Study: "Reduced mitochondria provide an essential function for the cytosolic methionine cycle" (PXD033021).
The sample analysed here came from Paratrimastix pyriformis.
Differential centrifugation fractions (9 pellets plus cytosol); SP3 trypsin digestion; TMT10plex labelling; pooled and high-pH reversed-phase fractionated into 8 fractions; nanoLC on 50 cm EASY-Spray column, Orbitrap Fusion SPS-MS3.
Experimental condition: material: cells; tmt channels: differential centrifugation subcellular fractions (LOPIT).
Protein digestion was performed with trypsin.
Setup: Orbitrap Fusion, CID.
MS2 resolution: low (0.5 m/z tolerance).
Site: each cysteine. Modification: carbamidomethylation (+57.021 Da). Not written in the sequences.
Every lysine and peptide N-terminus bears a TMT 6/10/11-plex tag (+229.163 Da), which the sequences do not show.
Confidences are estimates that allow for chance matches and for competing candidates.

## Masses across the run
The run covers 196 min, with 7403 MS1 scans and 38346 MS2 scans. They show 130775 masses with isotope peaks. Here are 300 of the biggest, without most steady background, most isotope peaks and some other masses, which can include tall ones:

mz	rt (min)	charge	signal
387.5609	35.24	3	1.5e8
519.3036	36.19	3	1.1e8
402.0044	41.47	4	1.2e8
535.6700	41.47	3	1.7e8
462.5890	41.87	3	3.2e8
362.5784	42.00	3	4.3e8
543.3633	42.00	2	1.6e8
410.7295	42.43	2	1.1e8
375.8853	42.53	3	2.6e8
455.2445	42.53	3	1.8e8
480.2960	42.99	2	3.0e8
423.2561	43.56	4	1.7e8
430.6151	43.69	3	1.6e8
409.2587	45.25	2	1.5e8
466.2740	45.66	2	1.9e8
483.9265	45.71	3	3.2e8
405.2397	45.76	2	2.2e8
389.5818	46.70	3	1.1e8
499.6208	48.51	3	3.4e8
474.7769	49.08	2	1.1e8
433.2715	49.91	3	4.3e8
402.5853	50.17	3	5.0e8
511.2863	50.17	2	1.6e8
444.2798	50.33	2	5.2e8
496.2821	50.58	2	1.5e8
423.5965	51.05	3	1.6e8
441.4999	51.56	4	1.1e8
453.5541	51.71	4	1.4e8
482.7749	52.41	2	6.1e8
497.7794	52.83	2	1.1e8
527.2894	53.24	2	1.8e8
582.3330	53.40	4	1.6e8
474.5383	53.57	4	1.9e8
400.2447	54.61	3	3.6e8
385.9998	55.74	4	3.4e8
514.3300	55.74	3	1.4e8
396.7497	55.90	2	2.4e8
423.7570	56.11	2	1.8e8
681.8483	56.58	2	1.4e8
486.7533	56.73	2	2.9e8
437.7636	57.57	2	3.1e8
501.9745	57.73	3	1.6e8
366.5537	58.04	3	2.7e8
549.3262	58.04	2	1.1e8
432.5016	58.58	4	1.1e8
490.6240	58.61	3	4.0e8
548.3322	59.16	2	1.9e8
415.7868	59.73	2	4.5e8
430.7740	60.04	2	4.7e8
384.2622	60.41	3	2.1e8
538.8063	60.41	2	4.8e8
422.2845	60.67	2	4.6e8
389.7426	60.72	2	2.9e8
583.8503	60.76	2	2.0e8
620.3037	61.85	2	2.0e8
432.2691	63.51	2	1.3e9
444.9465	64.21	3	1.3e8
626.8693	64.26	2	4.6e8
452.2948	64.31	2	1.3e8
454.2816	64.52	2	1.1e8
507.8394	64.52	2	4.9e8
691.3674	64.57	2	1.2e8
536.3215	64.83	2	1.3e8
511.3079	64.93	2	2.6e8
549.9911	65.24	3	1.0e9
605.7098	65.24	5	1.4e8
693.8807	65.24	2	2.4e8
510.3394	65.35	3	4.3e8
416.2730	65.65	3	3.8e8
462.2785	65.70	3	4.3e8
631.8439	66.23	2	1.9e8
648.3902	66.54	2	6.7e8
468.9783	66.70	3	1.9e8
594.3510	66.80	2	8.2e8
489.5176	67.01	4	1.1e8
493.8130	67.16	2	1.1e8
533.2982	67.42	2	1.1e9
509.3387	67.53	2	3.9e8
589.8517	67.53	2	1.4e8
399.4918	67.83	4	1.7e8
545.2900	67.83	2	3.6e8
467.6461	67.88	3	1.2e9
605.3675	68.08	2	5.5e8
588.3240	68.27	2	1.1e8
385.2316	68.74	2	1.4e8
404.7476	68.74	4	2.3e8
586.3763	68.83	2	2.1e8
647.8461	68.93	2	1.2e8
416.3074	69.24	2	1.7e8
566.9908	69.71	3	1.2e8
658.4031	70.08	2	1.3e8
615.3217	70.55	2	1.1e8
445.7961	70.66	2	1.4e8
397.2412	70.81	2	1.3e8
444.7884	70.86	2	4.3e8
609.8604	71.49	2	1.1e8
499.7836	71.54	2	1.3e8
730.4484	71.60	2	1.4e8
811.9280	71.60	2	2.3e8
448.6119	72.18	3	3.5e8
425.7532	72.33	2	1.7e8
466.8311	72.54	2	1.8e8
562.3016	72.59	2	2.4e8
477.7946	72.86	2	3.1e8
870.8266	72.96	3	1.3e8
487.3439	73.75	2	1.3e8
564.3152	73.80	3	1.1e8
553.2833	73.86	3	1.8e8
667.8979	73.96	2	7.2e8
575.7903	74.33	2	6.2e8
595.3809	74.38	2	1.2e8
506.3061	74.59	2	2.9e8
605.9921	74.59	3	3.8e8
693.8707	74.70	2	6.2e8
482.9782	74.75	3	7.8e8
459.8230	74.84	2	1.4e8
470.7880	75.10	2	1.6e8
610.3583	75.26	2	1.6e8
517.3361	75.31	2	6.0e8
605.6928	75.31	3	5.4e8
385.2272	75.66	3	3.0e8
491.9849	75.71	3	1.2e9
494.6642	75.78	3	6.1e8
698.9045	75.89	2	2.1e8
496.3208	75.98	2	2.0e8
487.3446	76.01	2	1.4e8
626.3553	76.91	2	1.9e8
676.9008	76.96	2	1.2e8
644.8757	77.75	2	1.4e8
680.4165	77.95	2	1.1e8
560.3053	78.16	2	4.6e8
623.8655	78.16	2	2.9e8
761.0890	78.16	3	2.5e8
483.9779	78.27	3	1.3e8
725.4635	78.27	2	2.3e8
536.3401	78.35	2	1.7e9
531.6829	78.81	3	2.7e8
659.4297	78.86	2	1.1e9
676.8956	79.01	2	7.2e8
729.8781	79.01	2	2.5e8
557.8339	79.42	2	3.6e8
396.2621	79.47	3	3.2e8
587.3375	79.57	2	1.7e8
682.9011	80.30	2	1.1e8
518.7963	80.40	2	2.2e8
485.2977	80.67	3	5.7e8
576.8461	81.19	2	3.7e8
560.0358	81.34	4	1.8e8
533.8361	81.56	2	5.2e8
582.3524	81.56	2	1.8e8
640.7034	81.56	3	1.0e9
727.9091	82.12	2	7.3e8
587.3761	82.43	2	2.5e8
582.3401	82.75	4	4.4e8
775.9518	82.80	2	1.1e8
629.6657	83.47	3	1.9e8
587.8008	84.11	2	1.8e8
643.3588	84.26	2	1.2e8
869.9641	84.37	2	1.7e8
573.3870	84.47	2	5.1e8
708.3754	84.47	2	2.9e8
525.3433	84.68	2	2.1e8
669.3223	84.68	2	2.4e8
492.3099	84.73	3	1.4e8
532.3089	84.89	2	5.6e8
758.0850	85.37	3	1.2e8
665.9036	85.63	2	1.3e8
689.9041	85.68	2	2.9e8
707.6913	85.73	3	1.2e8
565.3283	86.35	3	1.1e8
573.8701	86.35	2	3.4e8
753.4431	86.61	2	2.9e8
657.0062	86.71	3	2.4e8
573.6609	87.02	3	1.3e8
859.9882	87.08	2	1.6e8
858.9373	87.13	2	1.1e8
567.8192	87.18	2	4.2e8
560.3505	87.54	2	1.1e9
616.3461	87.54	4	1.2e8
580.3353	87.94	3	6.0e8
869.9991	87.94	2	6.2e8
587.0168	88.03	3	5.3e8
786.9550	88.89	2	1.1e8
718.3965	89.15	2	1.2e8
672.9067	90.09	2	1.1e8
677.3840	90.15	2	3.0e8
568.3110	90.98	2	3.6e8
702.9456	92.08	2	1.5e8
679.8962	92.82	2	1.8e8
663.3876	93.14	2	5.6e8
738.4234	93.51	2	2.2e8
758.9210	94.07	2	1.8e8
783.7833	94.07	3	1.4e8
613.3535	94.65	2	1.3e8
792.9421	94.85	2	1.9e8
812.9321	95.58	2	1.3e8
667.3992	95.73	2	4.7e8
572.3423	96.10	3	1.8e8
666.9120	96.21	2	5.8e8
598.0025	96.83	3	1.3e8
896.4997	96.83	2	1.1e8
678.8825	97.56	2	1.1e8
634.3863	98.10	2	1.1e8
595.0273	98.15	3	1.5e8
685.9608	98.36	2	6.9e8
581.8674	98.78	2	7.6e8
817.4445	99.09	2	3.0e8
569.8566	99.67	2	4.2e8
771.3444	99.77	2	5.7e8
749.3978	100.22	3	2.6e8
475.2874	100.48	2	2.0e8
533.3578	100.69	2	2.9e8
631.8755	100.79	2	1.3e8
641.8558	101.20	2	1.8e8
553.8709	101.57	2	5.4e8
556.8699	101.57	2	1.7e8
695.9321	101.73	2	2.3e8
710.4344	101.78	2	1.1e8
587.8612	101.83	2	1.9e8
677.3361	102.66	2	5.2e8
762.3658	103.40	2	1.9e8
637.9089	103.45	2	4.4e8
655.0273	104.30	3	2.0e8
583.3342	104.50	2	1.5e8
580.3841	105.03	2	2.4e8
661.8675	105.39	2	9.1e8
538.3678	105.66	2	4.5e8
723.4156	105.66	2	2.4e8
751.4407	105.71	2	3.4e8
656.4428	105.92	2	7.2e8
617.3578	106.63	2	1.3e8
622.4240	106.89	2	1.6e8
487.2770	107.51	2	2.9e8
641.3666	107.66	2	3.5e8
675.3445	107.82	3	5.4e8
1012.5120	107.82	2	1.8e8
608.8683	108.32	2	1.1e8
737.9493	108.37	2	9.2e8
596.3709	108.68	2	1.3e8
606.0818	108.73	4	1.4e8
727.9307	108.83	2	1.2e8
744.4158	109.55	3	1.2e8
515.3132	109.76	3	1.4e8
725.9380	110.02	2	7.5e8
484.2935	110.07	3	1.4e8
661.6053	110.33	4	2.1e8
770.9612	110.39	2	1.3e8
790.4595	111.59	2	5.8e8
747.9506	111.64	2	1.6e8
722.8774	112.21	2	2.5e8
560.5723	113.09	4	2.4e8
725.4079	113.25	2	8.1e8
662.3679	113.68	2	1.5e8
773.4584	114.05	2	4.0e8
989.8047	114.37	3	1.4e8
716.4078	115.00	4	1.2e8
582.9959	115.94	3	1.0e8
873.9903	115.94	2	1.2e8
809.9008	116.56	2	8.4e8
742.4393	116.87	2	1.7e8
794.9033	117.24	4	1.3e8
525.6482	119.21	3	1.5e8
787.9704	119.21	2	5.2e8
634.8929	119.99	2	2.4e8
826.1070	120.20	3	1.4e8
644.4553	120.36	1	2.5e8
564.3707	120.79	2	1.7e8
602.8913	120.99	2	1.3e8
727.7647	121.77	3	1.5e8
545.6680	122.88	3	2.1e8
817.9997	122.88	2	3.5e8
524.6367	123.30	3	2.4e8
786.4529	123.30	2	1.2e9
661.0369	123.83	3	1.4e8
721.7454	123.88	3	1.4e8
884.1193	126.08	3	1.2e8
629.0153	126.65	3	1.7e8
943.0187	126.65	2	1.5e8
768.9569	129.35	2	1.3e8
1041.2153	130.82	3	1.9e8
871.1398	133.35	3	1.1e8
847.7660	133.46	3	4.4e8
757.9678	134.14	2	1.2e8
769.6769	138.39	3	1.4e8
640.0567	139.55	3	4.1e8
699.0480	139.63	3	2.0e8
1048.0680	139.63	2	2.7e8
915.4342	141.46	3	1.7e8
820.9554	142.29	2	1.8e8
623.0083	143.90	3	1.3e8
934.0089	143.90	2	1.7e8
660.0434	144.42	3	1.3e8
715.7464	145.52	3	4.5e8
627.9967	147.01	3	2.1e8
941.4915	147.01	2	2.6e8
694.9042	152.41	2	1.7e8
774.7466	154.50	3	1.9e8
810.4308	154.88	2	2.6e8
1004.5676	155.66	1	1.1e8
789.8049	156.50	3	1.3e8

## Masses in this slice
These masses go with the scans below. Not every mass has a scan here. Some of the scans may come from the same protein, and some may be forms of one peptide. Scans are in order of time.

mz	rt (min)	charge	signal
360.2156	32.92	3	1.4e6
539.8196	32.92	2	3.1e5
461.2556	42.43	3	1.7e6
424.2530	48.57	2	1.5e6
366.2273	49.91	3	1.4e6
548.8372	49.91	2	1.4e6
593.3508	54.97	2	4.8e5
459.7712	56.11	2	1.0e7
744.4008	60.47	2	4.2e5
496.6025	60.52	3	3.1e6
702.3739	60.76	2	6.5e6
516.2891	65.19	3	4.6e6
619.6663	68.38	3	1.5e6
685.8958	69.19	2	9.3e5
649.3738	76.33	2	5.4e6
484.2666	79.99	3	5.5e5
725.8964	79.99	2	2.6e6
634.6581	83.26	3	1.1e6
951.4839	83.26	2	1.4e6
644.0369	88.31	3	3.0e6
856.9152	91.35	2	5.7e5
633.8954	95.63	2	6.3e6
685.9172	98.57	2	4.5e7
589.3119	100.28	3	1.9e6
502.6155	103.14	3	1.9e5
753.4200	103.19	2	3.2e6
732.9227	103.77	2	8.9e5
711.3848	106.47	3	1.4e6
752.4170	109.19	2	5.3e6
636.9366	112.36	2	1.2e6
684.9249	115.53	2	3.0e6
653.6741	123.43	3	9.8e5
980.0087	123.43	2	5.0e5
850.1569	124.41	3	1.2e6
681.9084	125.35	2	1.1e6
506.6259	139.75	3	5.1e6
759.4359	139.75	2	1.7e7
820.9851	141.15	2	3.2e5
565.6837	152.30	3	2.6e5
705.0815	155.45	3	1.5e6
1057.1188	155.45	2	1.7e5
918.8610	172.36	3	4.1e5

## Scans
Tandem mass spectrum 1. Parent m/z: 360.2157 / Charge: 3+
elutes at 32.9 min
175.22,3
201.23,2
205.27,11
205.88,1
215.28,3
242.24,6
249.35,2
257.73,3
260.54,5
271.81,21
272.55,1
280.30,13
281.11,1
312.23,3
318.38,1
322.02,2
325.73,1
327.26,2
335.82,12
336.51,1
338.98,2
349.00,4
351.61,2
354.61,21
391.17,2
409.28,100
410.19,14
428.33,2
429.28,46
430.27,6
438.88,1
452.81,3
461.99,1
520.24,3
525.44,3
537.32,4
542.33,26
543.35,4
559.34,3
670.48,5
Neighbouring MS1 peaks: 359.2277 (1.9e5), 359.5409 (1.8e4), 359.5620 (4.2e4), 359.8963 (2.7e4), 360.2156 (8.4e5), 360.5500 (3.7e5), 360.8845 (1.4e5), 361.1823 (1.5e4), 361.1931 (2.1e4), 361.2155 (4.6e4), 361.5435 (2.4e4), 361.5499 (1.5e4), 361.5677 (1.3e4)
Possible identities:
1. AQLQPHR [0.99]
Annotated peaks: y1 175.22; y3++ 205.27; b3++ 271.81; y2 312.23; b4++ 335.82; precursor-H2O+++ 354.61; y3 409.28; y3 M+1 410.19; b2 429.28; b2 M+1 430.27; b6++ 452.81; b3-NH3 525.44; y4 537.32; b3 542.33; b3 M+1 543.35; b4 670.48

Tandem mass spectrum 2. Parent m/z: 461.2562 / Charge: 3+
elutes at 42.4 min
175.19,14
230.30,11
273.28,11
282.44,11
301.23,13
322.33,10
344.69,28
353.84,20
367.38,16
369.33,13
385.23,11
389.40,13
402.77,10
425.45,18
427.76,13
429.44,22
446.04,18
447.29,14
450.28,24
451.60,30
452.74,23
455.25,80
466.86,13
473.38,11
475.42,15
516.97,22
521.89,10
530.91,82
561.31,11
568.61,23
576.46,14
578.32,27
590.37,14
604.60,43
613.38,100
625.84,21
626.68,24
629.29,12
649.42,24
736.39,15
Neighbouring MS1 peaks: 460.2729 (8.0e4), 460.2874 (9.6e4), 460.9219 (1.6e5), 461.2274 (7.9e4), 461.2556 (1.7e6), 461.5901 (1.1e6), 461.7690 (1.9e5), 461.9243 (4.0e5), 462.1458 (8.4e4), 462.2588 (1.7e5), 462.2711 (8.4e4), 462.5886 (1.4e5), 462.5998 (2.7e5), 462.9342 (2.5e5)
Possible identities:
1. RPYSAQQFR [0.99]
Annotated peaks: y1 175.19; y2 322.33; b4++ 367.38; b5++ 402.77; y3 450.28; b6++ 466.86; b7++ 530.91; y4-NH3 561.31; y4 578.32; b8++ 604.60; y5 649.42; y6 736.39

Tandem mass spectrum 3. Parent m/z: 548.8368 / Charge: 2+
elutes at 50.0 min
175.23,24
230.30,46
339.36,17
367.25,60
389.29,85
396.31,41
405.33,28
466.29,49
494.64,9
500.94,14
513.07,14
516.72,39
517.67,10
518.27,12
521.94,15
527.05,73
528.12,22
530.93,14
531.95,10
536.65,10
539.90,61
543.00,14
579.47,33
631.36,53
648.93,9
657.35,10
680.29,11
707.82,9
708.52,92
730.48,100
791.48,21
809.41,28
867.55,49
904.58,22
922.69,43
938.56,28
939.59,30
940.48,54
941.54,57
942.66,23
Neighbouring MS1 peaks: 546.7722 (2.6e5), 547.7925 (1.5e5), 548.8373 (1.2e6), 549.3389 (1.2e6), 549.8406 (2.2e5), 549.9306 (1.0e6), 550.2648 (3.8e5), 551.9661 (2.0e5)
Possible identities:
1. HVIETLR [0.95]
Annotated peaks: y1 175.23; a1 339.36; b1 367.25; y3 389.29; b5++ 405.33; b2 466.29; y4 518.27; precursor-H2O++ 539.90; b3 579.47; y5 631.36; b4 708.52; y6 730.48; b5-H2O 791.48; b5 809.41; b6-H2O 904.58; b6 922.69

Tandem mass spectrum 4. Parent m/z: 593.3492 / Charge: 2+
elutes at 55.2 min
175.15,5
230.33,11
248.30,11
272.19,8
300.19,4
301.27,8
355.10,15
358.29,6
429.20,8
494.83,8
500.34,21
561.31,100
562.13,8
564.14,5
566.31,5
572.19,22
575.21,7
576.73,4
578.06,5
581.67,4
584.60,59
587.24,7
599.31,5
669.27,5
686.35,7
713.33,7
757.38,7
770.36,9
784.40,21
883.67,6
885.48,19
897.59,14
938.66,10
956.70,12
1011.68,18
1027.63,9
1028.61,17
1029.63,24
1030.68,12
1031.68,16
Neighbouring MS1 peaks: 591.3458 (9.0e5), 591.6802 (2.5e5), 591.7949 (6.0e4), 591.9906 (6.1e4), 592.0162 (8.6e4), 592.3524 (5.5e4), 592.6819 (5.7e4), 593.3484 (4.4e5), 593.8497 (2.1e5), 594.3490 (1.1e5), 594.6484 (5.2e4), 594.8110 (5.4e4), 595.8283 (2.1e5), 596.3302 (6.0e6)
Possible identities:
1. AGAAVNAINR [0.99]
Annotated peaks: y1 175.15; y2-NH3 272.19; b1 301.27; b2 358.29; b3 429.20; b4 500.34; precursor-H2O++ 584.60; y5 587.24; b5 599.31; y6-NH3 669.27; y6 686.35; b6 713.33; y7 757.38; b7 784.40; y9 885.48; b8 897.59; b9 1011.68

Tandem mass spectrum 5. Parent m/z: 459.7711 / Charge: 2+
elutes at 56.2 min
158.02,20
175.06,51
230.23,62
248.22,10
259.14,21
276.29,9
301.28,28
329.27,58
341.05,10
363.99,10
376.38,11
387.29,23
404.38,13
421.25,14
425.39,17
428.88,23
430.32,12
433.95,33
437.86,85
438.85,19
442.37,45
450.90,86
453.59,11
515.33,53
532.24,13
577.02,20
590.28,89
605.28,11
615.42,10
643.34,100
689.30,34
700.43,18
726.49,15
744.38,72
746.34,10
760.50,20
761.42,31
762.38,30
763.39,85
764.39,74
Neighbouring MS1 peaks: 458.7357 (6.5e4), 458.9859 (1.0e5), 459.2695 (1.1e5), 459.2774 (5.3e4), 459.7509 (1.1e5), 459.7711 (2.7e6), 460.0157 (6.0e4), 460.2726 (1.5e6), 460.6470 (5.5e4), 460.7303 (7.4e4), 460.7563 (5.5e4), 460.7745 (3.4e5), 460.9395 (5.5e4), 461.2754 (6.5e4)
Possible identities: unassigned

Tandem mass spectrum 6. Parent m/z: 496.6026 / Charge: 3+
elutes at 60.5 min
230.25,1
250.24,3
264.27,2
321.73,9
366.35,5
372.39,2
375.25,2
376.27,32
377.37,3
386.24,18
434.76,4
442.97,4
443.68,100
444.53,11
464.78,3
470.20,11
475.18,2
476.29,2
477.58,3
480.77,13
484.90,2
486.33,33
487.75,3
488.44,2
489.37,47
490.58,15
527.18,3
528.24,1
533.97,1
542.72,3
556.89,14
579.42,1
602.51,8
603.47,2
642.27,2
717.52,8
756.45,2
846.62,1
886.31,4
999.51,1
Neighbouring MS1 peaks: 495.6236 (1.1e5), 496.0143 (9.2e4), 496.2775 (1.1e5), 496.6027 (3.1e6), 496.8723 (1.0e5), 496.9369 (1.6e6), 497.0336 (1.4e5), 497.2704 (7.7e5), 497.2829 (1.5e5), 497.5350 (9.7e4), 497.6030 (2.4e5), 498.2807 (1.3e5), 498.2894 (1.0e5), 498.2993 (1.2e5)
Possible identities:
1. CHDEDILK [0.99]
Annotated peaks: b3++ 321.73; y1 376.27; y1 M+1 377.37; b4++ 386.24; b5-H2O++ 434.76; b5++ 443.68; y2 489.37; b2 527.18; b2 M+1 528.24; b7++ 556.89; y3 602.51; y3 M+1 603.47; b3 642.27; y4 717.52; b5 886.31; b6 999.51

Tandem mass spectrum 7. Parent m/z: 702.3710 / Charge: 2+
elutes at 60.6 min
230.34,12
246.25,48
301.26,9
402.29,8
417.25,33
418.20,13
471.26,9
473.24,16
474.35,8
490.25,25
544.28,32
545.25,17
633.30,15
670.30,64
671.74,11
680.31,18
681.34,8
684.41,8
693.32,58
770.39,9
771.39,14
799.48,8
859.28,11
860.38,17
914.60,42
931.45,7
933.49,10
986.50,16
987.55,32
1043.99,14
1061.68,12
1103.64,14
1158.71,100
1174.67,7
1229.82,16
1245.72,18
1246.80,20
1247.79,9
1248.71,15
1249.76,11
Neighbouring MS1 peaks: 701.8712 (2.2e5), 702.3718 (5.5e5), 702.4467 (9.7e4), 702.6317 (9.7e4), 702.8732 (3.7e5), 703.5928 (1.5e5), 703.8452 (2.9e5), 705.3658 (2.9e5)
Possible identities:
1. LQTQVDEDAR [0.95]
Annotated peaks: y2 246.25; b2 471.26; y4-NH3 473.24; y4 490.25; a3 544.28; precursor-H2O++ 693.32; b5 799.48; b6 914.60; y8 933.49; y9 1061.68; b8 1158.71; b9 1229.82

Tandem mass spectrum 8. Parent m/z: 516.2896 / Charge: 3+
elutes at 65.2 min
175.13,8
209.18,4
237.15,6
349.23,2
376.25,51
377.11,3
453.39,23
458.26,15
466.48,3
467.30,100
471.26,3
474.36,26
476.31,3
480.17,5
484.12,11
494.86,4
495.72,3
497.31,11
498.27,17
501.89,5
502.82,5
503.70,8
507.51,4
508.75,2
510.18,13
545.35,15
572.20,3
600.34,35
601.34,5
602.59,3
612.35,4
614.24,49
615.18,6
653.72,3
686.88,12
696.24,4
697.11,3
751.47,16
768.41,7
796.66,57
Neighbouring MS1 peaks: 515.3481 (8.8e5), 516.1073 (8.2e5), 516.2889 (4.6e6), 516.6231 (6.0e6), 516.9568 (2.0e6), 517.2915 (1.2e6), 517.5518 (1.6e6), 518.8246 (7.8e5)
Possible identities:
1. LGAEPVHVGPGER [0.99]
Annotated peaks: y1 175.13; y7++ 376.25; b3-H2O 453.39; y4 458.26; b7++ 467.30; b3 471.26; y9++ 474.36; y5-H2O 497.31; y5-NH3 498.27; b9++ 545.35; b4 600.34; b4 M+1 601.34; y6 614.24; y6 M+1 615.18; b12++ 686.88; y7 751.47; b6 796.66

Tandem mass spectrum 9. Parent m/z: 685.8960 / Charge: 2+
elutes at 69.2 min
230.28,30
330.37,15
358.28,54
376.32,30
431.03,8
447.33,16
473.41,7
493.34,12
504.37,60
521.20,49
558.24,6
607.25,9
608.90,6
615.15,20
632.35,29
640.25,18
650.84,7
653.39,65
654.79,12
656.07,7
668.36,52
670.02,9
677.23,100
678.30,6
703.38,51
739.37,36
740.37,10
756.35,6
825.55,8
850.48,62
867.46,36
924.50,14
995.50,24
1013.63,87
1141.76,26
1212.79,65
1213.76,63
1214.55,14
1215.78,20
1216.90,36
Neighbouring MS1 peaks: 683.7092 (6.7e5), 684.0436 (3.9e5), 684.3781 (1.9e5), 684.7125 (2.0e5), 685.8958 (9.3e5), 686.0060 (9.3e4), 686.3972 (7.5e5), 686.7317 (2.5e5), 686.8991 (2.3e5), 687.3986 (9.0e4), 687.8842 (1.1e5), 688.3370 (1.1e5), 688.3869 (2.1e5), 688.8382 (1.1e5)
Possible identities:
1. QYFAQGAK [0.99]
Annotated peaks: a1 330.37; b1 358.28; y1 376.32; y2 447.33; a2 493.34; y3 504.37; b2 521.20; y4 632.35; a3 640.25; b3 668.36; precursor-H2O++ 677.23; y5 703.38; b4 739.37; b4 M+1 740.37; y6 850.48; b5 867.46; b6 924.50; b7 995.50; y7 1013.63

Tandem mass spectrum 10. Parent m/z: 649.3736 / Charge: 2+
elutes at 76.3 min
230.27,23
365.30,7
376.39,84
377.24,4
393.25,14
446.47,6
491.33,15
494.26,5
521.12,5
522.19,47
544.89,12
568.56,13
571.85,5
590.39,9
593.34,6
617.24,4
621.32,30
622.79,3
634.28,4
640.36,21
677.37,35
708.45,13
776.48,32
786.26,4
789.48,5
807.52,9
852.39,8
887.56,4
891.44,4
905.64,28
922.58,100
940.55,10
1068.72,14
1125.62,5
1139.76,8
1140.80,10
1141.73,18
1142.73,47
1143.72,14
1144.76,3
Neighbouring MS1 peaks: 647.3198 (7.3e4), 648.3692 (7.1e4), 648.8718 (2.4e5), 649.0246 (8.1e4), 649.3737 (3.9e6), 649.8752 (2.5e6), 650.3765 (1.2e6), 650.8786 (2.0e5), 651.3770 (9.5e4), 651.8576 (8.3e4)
Possible identities:
1. YEVSVDK [0.99]
Annotated peaks: a1 365.30; y1 376.39; y1 M+1 377.24; b1 393.25; y2 491.33; a2 494.26; b2 522.19; y3 590.39; a3 593.34; b3 621.32; precursor-H2O++ 640.36; y4 677.37; b4 708.45; y5 776.48; b5-H2O 789.48; b5 807.52; y6-H2O 887.56; y6 905.64; b6 922.58

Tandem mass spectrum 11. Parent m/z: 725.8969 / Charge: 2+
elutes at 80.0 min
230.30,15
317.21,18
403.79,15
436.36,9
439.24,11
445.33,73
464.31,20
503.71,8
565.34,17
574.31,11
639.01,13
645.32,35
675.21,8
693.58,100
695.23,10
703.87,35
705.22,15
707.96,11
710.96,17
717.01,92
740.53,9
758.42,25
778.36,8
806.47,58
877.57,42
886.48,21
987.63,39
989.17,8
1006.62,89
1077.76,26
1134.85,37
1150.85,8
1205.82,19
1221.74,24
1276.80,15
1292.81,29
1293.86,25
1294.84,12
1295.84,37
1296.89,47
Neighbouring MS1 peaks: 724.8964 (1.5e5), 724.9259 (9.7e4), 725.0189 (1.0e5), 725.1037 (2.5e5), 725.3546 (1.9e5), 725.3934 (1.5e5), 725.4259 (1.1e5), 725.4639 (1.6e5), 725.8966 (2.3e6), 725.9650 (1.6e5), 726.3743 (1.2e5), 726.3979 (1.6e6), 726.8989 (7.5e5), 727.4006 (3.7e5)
Possible identities:
1. SFTQIAEAQAR [0.99]
Annotated peaks: b1 317.21; a2 436.36; y4 445.33; b2 464.31; b3 565.34; y5 574.31; y6 645.32; b4-H2O 675.21; b4 693.58; precursor-H2O++ 717.01; y7-H2O 740.53; y7 758.42; b5 806.47; b6 877.57; y8 886.48; y9 987.63; b7 1006.62; b8 1077.76; y10 1134.85; b9 1205.82; b10 1276.80

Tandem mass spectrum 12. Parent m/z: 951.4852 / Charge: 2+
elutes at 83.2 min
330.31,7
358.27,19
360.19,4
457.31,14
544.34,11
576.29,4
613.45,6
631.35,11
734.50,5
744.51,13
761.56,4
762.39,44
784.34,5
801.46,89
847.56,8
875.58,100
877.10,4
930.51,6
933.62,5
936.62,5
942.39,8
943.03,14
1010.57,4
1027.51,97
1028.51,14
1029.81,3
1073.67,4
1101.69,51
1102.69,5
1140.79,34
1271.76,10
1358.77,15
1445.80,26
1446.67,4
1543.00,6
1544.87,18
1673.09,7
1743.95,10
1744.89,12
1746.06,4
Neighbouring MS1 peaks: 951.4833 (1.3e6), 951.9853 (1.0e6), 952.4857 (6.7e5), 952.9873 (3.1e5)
Possible identities:
1. QVSSMLPEPQSEQGR [0.99]
Annotated peaks: a1 330.31; b1 358.27; y3 360.19; b2 457.31; b3 544.34; y5 576.29; b4-H2O 613.45; b4 631.35; a5 734.50; b5-H2O 744.51; b5 762.39; y7-NH3 784.34; y7 801.46; a6 847.56; b6 875.58; y8 930.51; precursor-H2O++ 942.39; y9-NH3 1010.57; y9 1027.51; y9 M+1 1028.51; a8 1073.67; b8 1101.69; b8 M+1 1102.69; y10 1140.79; y11 1271.76; y12 1358.77; y13 1445.80; y13 M+1 1446.67; b12 1543.00; y14 1544.87

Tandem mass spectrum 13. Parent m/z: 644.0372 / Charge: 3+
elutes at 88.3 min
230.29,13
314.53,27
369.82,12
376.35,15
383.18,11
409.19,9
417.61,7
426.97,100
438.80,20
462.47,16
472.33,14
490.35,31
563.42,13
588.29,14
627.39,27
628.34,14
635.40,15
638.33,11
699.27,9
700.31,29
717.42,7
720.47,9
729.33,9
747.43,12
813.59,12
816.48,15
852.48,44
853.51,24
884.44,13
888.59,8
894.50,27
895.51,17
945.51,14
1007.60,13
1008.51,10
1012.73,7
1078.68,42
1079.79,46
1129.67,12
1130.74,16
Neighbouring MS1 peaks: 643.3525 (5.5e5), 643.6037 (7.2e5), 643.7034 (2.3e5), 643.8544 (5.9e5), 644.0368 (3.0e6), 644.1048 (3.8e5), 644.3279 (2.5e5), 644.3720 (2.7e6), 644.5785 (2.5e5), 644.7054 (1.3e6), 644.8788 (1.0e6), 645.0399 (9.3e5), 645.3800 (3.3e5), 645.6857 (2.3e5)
Possible identities:
1. YVAPSFLAPQHNK [0.99]
Annotated peaks: y1 376.35; y5++ 426.97; b6-H2O++ 438.80; y6++ 462.47; y2-H2O 472.33; y2 490.35; b3 563.42; b9++ 588.29; y3 627.39; y3 M+1 628.34; precursor-H2O+++ 638.33; b5 747.43; y5 852.48; y5 M+1 853.51; b6 894.50; b6 M+1 895.51; b7 1007.60; b7 M+1 1008.51; b8 1078.68

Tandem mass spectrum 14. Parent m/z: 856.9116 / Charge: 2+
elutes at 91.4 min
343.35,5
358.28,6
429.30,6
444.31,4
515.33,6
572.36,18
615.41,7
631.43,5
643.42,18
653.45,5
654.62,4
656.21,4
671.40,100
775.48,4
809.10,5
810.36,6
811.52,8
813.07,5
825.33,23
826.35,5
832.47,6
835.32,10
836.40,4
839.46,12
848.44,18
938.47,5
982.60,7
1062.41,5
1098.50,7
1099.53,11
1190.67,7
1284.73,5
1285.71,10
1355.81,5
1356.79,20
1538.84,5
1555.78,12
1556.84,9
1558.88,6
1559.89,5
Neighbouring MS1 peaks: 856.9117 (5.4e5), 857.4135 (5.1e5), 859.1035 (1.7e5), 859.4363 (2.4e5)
Possible identities:
1. QAWCGAGTGAWYR [0.90]
Annotated peaks: b1 358.28; b2 429.30; b3 615.41; b4 775.48; y7 810.36; b5 832.47; y9 938.47; y10 1098.50; y11 1284.73; b12 1538.84

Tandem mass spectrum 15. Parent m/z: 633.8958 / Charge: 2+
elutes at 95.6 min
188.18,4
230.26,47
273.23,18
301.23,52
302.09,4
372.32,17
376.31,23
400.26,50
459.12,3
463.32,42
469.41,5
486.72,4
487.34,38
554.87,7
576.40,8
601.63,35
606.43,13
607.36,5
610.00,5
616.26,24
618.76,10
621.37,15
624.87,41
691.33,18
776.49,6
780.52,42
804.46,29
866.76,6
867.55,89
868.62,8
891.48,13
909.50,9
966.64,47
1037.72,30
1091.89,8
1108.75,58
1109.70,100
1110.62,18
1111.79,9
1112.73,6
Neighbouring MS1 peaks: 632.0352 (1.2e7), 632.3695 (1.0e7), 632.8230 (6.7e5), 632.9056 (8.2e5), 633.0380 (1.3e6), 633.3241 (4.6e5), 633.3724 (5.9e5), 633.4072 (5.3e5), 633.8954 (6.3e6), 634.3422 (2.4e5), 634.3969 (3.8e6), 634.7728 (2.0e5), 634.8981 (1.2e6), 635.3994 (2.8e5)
Possible identities:
1. AVSFGLSK [0.99]
Annotated peaks: a1 273.23; b1 301.23; a2 372.32; y1 376.31; b2 400.26; y2 463.32; b3-H2O 469.41; b3 487.34; y3 576.40; a4 606.43; b4-H2O or y4-NH3 616.26; precursor-H2O++ 624.87; b5 691.33; a6 776.49; y5 780.52; b6 804.46; y6 867.55; y6 M+1 868.62; b7 891.48; y7 966.64

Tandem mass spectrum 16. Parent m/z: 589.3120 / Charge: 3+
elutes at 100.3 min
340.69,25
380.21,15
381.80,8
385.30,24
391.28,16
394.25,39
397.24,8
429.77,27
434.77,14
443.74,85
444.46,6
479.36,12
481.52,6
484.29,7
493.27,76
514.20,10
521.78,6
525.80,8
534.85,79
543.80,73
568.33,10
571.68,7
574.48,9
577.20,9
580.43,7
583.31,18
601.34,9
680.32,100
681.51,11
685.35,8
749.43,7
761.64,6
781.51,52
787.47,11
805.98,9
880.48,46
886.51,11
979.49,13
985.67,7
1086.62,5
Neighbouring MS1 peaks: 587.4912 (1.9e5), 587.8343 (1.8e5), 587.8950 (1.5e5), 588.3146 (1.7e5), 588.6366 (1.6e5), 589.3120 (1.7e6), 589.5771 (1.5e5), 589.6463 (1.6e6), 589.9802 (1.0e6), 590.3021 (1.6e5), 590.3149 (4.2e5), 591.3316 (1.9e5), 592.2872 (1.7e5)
Possible identities:
1. FHSWVVTPADGALH [0.99]
Annotated peaks: y7++ 340.69; y8++ 391.28; b4++ 394.25; y4 397.24; b5++ 443.74; y10-H2O++ 481.52; b6++ 493.27; b2 514.20; b7-H2O++ 534.85; b7++ 543.80; y11-H2O++ 574.48; b3 601.34; y7 680.32; y7 M+1 681.51; b10++ 685.35; b12++ 749.43; y8 781.51; b4 787.47; b13++ 805.98; y9 880.48; b5 886.51; y10 979.49; b6 985.67; b7 1086.62

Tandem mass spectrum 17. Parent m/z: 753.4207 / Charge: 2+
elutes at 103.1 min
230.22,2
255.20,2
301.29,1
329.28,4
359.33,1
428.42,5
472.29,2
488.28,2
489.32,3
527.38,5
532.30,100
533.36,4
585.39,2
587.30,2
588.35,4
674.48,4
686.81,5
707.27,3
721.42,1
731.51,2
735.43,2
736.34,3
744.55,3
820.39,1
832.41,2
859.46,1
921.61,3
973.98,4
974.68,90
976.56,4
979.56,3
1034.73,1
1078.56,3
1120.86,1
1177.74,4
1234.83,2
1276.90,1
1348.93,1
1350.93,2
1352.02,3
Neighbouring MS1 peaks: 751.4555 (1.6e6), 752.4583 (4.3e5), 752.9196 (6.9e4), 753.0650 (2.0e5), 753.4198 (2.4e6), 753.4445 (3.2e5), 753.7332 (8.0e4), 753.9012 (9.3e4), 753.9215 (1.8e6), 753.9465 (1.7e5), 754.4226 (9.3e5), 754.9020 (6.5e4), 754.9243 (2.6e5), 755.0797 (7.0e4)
Possible identities:
1. VVVFGQDPYPR [0.99]
Annotated peaks: a1 301.29; b1 329.28; b2 428.42; b3 527.38; y4 532.30; y4 M+1 533.36; b4 674.48; b5 731.51; precursor-H2O++ 744.55; b7 974.68; y8 979.56; y9 1078.56; y10 1177.74

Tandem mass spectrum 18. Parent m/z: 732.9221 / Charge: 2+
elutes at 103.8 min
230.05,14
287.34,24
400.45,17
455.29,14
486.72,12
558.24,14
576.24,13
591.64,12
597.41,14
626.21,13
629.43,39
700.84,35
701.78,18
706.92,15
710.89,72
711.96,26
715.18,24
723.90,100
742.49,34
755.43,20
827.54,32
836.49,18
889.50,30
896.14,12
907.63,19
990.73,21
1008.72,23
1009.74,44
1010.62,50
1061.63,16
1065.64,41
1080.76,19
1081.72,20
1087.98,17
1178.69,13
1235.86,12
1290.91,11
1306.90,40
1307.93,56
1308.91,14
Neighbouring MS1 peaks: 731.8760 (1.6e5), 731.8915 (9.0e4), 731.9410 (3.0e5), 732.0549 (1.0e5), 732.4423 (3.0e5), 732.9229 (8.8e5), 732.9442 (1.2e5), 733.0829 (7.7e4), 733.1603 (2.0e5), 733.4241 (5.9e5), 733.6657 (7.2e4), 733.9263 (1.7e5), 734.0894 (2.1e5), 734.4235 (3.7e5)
Possible identities:
1. GLGTALFTAGTAR [0.99]
Annotated peaks: b1 287.34; b2 400.45; b4 or y6-H2O 558.24; y6 576.24; b5 629.43; precursor-H2O++ 723.90; b6 742.49; y8 836.49; b7 889.50; y9 907.63; b8 990.73; y10 1008.72; b9 1061.63; y11 1065.64; y12 1178.69; b12 1290.91

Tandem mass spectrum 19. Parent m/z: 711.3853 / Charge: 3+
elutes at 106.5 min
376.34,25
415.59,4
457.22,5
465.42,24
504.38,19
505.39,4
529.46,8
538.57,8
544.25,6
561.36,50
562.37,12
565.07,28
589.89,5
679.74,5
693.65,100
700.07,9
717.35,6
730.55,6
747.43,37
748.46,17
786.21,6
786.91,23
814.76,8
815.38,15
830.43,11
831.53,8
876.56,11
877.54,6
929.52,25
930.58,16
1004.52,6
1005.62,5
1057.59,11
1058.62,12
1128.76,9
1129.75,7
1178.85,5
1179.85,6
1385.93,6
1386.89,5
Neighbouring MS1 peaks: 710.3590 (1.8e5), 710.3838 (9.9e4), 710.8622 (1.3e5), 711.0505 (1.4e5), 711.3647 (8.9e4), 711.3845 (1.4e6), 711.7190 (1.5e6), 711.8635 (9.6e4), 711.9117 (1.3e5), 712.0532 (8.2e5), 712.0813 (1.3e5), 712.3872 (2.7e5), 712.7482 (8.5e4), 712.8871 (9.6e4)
Possible identities:
1. ASAEELVQAQEWGQK [0.99]
Annotated peaks: y1 376.34; b7++ 465.42; y2 504.38; y2 M+1 505.39; b8++ or y7-H2O++ 529.46; y7++ 538.57; y3 561.36; y3 M+1 562.37; b9++ 565.07; b11++ 693.65; b5 717.35; y4-NH3 730.55; y4 747.43; y4 M+1 748.46; b13++ 815.38; b6 830.43; y5 876.56; y5 M+1 877.54; b7 929.52; b7 M+1 930.58; y6 1004.52; b8 1057.59; y7-NH3 1058.62; b9 1128.76; b9 M+1 1129.75; b11 1385.93; b11 M+1 1386.89

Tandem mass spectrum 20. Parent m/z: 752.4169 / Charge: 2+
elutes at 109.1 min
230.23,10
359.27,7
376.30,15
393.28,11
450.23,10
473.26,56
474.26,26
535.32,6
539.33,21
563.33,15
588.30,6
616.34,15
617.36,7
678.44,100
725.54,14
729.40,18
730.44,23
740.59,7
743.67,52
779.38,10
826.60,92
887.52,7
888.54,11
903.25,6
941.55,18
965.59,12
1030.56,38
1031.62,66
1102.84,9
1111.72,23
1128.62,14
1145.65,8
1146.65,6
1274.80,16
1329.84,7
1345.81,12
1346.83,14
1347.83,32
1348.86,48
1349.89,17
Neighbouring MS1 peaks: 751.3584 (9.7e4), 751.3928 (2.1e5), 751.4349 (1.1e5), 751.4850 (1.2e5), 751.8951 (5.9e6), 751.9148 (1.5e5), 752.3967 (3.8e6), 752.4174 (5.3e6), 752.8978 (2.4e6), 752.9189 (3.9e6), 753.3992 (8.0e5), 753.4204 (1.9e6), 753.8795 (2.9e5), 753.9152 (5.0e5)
Possible identities:
1. YGLDTWYK [0.99]
Annotated peaks: y1-NH3 359.27; y1 376.30; b1 393.28; b2 450.23; a3 535.32; y2 539.33; b3 563.33; b4 678.44; y3 725.54; precursor-H2O++ 743.67; b5 779.38; y4 826.60; y5 941.55; b6 965.59; y7 1111.72; b7 1128.62

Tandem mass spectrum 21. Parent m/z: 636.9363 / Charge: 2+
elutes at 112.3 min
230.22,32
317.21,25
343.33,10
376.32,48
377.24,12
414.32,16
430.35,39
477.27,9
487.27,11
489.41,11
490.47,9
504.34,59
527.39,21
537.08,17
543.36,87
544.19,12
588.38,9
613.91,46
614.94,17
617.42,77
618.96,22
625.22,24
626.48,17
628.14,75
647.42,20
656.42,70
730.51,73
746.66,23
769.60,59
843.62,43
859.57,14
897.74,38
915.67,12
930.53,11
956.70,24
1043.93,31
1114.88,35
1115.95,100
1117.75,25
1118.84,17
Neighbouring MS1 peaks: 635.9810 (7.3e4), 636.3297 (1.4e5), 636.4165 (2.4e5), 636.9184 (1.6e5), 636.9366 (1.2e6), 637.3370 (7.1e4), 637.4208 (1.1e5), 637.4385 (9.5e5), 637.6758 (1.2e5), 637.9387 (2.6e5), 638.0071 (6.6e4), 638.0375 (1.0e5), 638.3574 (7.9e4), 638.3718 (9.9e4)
Possible identities:
1. LAIVGITK [0.98]
Annotated peaks: b1 343.33; y1 376.32; y1 M+1 377.24; b2 414.32; y6++ 430.35; y2 477.27; b3 527.39; b4 626.48; precursor-H2O++ 628.14; y4 647.42; y5 746.66; y6 859.57; b7 897.74; y7 930.53

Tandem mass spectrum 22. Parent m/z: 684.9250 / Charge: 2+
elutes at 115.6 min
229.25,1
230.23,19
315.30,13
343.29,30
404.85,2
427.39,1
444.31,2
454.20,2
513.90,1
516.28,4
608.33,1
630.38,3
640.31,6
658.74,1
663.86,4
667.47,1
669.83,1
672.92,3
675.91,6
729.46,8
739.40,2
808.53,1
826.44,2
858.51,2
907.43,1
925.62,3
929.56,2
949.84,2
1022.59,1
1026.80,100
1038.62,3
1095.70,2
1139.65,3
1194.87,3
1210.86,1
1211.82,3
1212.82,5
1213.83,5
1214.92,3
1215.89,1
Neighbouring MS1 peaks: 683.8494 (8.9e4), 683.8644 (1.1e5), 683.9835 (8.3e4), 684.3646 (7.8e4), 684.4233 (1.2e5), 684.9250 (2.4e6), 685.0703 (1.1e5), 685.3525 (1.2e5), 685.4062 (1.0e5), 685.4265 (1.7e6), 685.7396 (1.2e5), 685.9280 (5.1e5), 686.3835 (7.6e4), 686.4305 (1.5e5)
Possible identities:
1. LPAEVSVLGVR [0.99]
Annotated peaks: a1 315.30; b1 343.29; y4 444.31; y6 630.38; b4 640.31; precursor-H2O++ 675.91; y7 729.46; b6 826.44; b7 925.62; y9 929.56; y10 1026.80; b8 1038.62; b9 1095.70; b10 1194.87

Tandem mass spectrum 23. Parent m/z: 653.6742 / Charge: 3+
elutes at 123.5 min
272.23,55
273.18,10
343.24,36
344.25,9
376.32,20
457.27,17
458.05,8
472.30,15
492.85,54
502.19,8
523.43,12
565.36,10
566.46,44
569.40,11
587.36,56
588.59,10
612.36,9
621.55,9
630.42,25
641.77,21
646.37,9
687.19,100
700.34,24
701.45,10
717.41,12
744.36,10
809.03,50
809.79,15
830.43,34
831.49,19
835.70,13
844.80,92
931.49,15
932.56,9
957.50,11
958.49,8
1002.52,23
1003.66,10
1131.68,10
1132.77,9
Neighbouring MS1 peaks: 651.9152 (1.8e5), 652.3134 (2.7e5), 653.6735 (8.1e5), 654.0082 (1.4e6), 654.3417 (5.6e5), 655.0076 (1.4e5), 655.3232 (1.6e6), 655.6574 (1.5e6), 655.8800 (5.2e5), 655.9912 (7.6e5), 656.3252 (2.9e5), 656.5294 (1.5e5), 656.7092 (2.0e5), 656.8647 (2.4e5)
Possible identities:
1. GMLDALTAEQLDEAPR [0.99]
Annotated peaks: y2 272.23; y3 343.24; y4 472.30; b8-H2O++ 492.85; b8++ 502.19; y10++ 565.36; b9++ 566.46; y5 587.36; b10-H2O++ or y11++ 621.55; b10++ 630.42; b4 646.37; b11++ 687.19; y6 700.34; y6 M+1 701.45; b5 717.41; b12++ 744.36; b13++ 809.03; b6 830.43; b6 M+1 831.49; b14++ 844.80; b7 931.49; b7 M+1 932.56; y8 957.50; y8 M+1 958.49; b8 1002.52; b8 M+1 1003.66; b9 1131.68

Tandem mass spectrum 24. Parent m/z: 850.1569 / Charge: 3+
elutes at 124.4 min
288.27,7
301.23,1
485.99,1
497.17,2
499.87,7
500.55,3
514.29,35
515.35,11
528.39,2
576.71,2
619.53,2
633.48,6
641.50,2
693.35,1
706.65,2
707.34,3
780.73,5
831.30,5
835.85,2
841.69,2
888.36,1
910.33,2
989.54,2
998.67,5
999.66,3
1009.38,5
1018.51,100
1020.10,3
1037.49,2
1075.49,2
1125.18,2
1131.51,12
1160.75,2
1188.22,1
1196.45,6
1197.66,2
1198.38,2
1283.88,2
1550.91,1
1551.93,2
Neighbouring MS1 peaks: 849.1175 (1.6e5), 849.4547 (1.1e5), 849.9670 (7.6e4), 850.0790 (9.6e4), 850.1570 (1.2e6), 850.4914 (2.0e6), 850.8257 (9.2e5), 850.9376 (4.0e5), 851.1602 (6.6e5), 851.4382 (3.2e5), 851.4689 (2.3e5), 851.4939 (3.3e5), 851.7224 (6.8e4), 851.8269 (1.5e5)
Possible identities:
1. AVQIKPGLFFTGTTDPELR [0.99]
Annotated peaks: y2 288.27; b1 301.23; b5++ 499.87; y4 514.29; y4 M+1 515.35; b3 528.39; b4 641.50; b9++ 707.34; b10++ 780.73; y9 989.54; b5 998.67; b5 M+1 999.66; b15-H2O++ 1009.38; b15++ 1018.51; b17++ 1131.51; y11 1283.88; y14 1550.91

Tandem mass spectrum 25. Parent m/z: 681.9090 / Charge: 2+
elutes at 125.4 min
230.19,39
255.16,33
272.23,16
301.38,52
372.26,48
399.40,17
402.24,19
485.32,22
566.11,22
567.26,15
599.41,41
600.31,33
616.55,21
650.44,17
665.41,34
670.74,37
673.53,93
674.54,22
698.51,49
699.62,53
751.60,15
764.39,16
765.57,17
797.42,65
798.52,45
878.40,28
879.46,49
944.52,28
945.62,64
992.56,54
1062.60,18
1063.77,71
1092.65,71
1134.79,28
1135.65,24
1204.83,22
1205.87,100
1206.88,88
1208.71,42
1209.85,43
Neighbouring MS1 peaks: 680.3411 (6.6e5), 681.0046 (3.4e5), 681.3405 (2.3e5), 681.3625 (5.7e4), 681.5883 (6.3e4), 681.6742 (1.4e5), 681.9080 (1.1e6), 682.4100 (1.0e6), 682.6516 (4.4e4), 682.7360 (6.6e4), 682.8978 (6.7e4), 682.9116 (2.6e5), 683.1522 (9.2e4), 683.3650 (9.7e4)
Possible identities:
1. AALNVVFFPR [0.99]
Annotated peaks: y2 272.23; b1 301.38; b2 372.26; y3-NH3 402.24; b3 485.32; y4 566.11; b4 599.41; y5 665.41; b5 698.51; y6 764.39; b6 797.42; y7 878.40; b7 944.52; y9 1062.60

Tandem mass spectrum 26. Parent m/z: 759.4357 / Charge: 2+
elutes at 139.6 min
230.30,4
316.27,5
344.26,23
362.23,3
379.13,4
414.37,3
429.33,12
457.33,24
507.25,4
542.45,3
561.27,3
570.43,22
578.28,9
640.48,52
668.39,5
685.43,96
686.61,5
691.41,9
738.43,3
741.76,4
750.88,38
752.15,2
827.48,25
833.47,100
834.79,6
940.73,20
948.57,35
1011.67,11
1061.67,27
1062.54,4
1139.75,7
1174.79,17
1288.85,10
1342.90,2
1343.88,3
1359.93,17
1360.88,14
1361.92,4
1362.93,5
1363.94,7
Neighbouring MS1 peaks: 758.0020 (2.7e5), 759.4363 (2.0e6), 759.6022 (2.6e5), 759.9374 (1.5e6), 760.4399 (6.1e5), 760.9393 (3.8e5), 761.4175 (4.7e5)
Possible identities:
1. NLIDAAIAQFGR [0.99]
Annotated peaks: a1 316.27; b1 344.26; y3-NH3 362.23; y3 379.13; a2 429.33; b2 457.33; y4 507.25; a3 542.45; y5-NH3 561.27; b3 570.43; y5 578.28; b4-NH3 668.39; b4 685.43; b4 M+1 686.61; y6 691.41; b5-H2O 738.43; precursor-H2O++ 750.88; b6 827.48; y8 833.47; b7 940.73; y9 948.57; b8 1011.67; y10 1061.67; y10 M+1 1062.54; b9 1139.75; y11 1174.79; b11 1343.88

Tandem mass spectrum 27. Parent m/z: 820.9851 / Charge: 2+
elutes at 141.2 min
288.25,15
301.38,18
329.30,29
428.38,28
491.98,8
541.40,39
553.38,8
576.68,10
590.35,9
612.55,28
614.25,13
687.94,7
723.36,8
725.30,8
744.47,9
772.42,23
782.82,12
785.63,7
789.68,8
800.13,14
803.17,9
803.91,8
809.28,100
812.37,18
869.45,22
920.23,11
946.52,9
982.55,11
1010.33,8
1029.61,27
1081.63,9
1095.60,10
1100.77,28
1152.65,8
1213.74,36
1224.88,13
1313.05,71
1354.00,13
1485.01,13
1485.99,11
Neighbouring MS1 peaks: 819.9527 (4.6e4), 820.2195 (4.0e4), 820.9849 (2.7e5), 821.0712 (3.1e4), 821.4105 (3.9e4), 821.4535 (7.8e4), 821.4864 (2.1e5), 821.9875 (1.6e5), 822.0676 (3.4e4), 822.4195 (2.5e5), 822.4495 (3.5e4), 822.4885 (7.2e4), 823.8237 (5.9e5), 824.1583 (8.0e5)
Possible identities:
1. VVLACPLLEELR [0.99]
Annotated peaks: y2 288.25; a1 301.38; b1 329.30; b2 428.38; b3 541.40; b4 612.55; a5 744.47; b5 or y6 772.42; precursor-H2O++ 812.37; y7 or b6 869.45; b7 982.55; y8 1029.61; b8 1095.60; y9 1100.77; y10 1213.74; b9 1224.88; y11 1313.05; b10 1354.00

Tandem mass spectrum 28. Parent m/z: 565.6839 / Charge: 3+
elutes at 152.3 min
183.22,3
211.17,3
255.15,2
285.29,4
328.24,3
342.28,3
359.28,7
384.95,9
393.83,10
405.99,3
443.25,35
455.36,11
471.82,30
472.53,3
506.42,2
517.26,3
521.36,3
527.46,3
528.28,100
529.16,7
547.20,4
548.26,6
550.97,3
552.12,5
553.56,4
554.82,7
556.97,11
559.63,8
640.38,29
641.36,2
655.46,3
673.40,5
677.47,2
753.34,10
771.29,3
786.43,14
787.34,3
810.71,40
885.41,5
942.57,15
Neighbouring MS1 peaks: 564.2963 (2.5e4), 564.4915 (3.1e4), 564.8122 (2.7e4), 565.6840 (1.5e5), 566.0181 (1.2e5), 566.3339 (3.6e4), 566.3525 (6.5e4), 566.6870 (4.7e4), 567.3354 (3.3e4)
Possible identities:
1. GLDGTLVGLAPLLAR [0.99]
Annotated peaks: y5++ 285.29; y3-NH3 342.28; y3 359.28; b6++ 393.83; y8++ 405.99; b7++ 443.25; y9++ 455.36; b8++ 471.82; b9++ 528.28; b10-H2O++ 554.82; y6 640.38; y6 M+1 641.36; b5-H2O 655.46; b5 673.40; y7 753.34; b6 786.43; b6 M+1 787.34; y8 810.71; b7 885.41; b8 942.57

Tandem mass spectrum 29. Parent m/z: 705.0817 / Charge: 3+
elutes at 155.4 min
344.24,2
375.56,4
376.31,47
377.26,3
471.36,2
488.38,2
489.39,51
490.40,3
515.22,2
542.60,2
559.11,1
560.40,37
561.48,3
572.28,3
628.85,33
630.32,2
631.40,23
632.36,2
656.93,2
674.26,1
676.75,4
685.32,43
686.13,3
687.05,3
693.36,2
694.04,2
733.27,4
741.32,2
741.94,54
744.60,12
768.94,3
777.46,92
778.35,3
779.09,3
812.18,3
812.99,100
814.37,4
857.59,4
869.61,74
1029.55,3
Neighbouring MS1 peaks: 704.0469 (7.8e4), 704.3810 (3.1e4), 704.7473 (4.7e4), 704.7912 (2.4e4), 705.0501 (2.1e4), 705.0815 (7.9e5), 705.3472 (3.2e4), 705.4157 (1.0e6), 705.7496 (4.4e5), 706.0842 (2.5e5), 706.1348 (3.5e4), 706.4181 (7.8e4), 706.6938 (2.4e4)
Possible identities:
1. NPSEDSAVNLLIAAIK [0.99]
Annotated peaks: b1 344.24; y1 376.31; y1 M+1 377.26; y2-H2O 471.36; y2 489.39; y2 M+1 490.40; b8++ 515.22; y3 560.40; y3 M+1 561.48; b9++ 572.28; b10++ 628.85; y4 631.40; y4 M+1 632.36; b11++ 685.32; b12++ 741.94; y5 744.60; b13++ 777.46; b14++ 812.99; y6 857.59; b15++ 869.61; b8 1029.55

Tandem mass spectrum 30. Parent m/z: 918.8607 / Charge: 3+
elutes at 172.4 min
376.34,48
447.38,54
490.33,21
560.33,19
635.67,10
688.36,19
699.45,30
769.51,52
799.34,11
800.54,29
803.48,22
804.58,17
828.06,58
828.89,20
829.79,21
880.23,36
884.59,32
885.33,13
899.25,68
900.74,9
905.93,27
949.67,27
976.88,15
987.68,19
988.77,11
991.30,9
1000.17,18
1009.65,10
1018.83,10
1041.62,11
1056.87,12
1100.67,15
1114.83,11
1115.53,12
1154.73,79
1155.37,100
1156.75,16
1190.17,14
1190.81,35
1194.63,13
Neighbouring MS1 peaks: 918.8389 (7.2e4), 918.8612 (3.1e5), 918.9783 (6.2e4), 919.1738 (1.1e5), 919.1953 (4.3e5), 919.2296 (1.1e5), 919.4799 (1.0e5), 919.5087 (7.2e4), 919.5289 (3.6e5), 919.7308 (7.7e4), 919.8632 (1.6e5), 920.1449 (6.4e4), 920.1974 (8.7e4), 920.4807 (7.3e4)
Possible identities:
1. QVLDDIQLGDASAVLALDQLAK [0.99]
Annotated peaks: y1 376.34; y2 447.38; y3 560.33; y4 688.36; b11++ 699.45; b13-H2O++ 769.51; b5 800.54; y5 803.48; b14++ 828.06; b15++ 884.59; b17++ 976.88; y7 987.68; y7 M+1 988.77; b7 1041.62; y8 1100.67; b8 or b20++ 1154.73; b21++ or y21-H2O++ 1190.17; b9-NH3 1194.63

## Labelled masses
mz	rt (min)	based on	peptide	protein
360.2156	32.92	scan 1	AQLQPHR	ubiquitinyl hydrolase 1 (A0ABQ8UU85)
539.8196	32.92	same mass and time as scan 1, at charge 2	AQLQPHR	ubiquitinyl hydrolase 1 (A0ABQ8UU85)
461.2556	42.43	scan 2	RPYSAQQFR	CDK5 regulatory subunit-associated protein (A0ABQ8UL81)
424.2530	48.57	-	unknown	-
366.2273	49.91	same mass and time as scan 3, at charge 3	HVIETLR	CDK5 regulatory subunit-associated protein (A0ABQ8UL81)
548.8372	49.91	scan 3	HVIETLR	CDK5 regulatory subunit-associated protein (A0ABQ8UL81)
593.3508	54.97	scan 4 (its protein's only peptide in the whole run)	AGAAVNAINR	Uncharacterized protein (A0ABQ8UJ11) (rests on one peptide)
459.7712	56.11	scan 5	unknown	-
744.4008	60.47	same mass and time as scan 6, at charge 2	CHDEDILK	ubiquitinyl hydrolase 1 (A0ABQ8UU85)
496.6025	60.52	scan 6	CHDEDILK	ubiquitinyl hydrolase 1 (A0ABQ8UU85)
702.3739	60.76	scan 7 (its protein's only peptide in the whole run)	LQTQVDEDAR	Uncharacterized protein (A0ABQ8UV63) (rests on one peptide)
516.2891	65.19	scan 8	LGAEPVHVGPGER	CDK5 regulatory subunit-associated protein (A0ABQ8UL81)
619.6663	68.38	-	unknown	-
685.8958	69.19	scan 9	QYFAQGAK	Short chain dehydrogenase (A0ABQ8UIF2)
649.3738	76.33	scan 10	YEVSVDK	ubiquitinyl hydrolase 1 (A0ABQ8UU85)
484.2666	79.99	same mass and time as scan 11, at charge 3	SFTQIAEAQAR	TKL protein kinase (A0ABQ8USJ7)
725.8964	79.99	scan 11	SFTQIAEAQAR	TKL protein kinase (A0ABQ8USJ7)
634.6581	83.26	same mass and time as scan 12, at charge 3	QVSSMLPEPQSEQGR	Membrane carrier 2 (M4QUY4)
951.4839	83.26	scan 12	QVSSMLPEPQSEQGR	Membrane carrier 2 (M4QUY4)
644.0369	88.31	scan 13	YVAPSFLAPQHNK	ubiquitinyl hydrolase 1 (A0ABQ8UU85)
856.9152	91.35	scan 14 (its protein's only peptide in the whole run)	QAWCGAGTGAWYR	Uncharacterized protein (A0ABQ8U9A8) (rests on one peptide)
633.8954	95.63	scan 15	AVSFGLSK	Membrane carrier 2 (M4QUY4)
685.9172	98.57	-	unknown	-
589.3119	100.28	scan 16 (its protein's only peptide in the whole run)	FHSWVVTPADGALH	DUF1349 domain-containing protein (A0ABQ8URG3) (rests on one peptide)
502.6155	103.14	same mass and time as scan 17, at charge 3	VVVFGQDPYPR	TKL protein kinase (A0ABQ8USJ7)
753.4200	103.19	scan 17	VVVFGQDPYPR	TKL protein kinase (A0ABQ8USJ7)
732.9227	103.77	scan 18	GLGTALFTAGTAR	Membrane carrier 2 (M4QUY4)
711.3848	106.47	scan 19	ASAEELVQAQEWGQK	Flavo-diiron protein FprA1 (A0ABQ8UG79)
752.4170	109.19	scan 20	YGLDTWYK	ubiquitinyl hydrolase 1 (A0ABQ8UU85)
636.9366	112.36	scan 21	LAIVGITK	Uncharacterized protein (A0ABQ8UX25)
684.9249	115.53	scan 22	LPAEVSVLGVR	CDK5 regulatory subunit-associated protein (A0ABQ8UL81)
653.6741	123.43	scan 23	GMLDALTAEQLDEAPR	Uncharacterized protein (A0ABQ8UX25)
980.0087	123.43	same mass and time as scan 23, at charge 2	GMLDALTAEQLDEAPR	Uncharacterized protein (A0ABQ8UX25)
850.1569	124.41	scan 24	AVQIKPGLFFTGTTDPELR	Flavo-diiron protein FprA1 (A0ABQ8UG79)
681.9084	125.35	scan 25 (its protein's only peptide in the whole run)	AALNVVFFPR	ER lumen protein-retaining receptor (A0ABQ8U4Z8) (rests on one peptide)
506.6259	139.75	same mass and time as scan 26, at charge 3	NLIDAAIAQFGR	Short chain dehydrogenase (A0ABQ8UIF2)
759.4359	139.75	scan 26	NLIDAAIAQFGR	Short chain dehydrogenase (A0ABQ8UIF2)
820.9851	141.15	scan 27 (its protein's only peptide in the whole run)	VVLACPLLEELR	Uncharacterized protein (A0ABQ8UTV9) (rests on one peptide)
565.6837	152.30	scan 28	GLDGTLVGLAPLLAR	a variant or close relative of Uncharacterized protein (A0ABQ8UX25)
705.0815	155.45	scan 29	NPSEDSAVNLLIAAIK	CDK5 regulatory subunit-associated protein (A0ABQ8UL81)
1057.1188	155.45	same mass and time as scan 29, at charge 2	NPSEDSAVNLLIAAIK	CDK5 regulatory subunit-associated protein (A0ABQ8UL81)
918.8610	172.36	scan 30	QVLDDIQLGDASAVLALDQLAK	Uncharacterized protein (A0ABQ8UX25)

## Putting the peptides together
- Scans 1, 6, 10, 13 and 20: 5 peptides of ubiquitinyl hydrolase 1 (PAPYR_3697, A0ABQ8UU85). These scans cover residues 39-45, 387-393, 468-480, 508-515 and 524-531 of its 553 residues.
- Scans 2, 3, 8, 22 and 29: 5 peptides of CDK5 regulatory subunit-associated protein (PAPYR_4026, A0ABQ8UL81). These scans cover residues 114-129, 150-160, 400-412 and 479-494 of its 737 residues.
- Scans 9 and 26: 2 peptides of Short chain dehydrogenase (PAPYR_5046, A0ABQ8UIF2). These scans cover residues 54-61 and 102-113 of its 302 residues.
- Scans 11 and 17: 2 peptides of TKL protein kinase (PAPYR_2362, A0ABQ8USJ7). These scans cover residues 59-69 and 234-244 of its 366 residues.
- Scans 12, 15 and 18: 3 peptides of Membrane carrier 2 (PAPYR_3574, M4QUY4). These scans cover residues 72-92 and 187-201 of its 349 residues.
- Scans 19 and 24: 2 peptides of Flavo-diiron protein FprA1 (PAPYR_8445, A0ABQ8UG79). These scans cover residues 76-94 and 454-468 of its 508 residues.
- Scans 21, 23, 28 and 30: 4 peptides of Uncharacterized protein (PAPYR_2376, A0ABQ8UX25) or of its close relatives.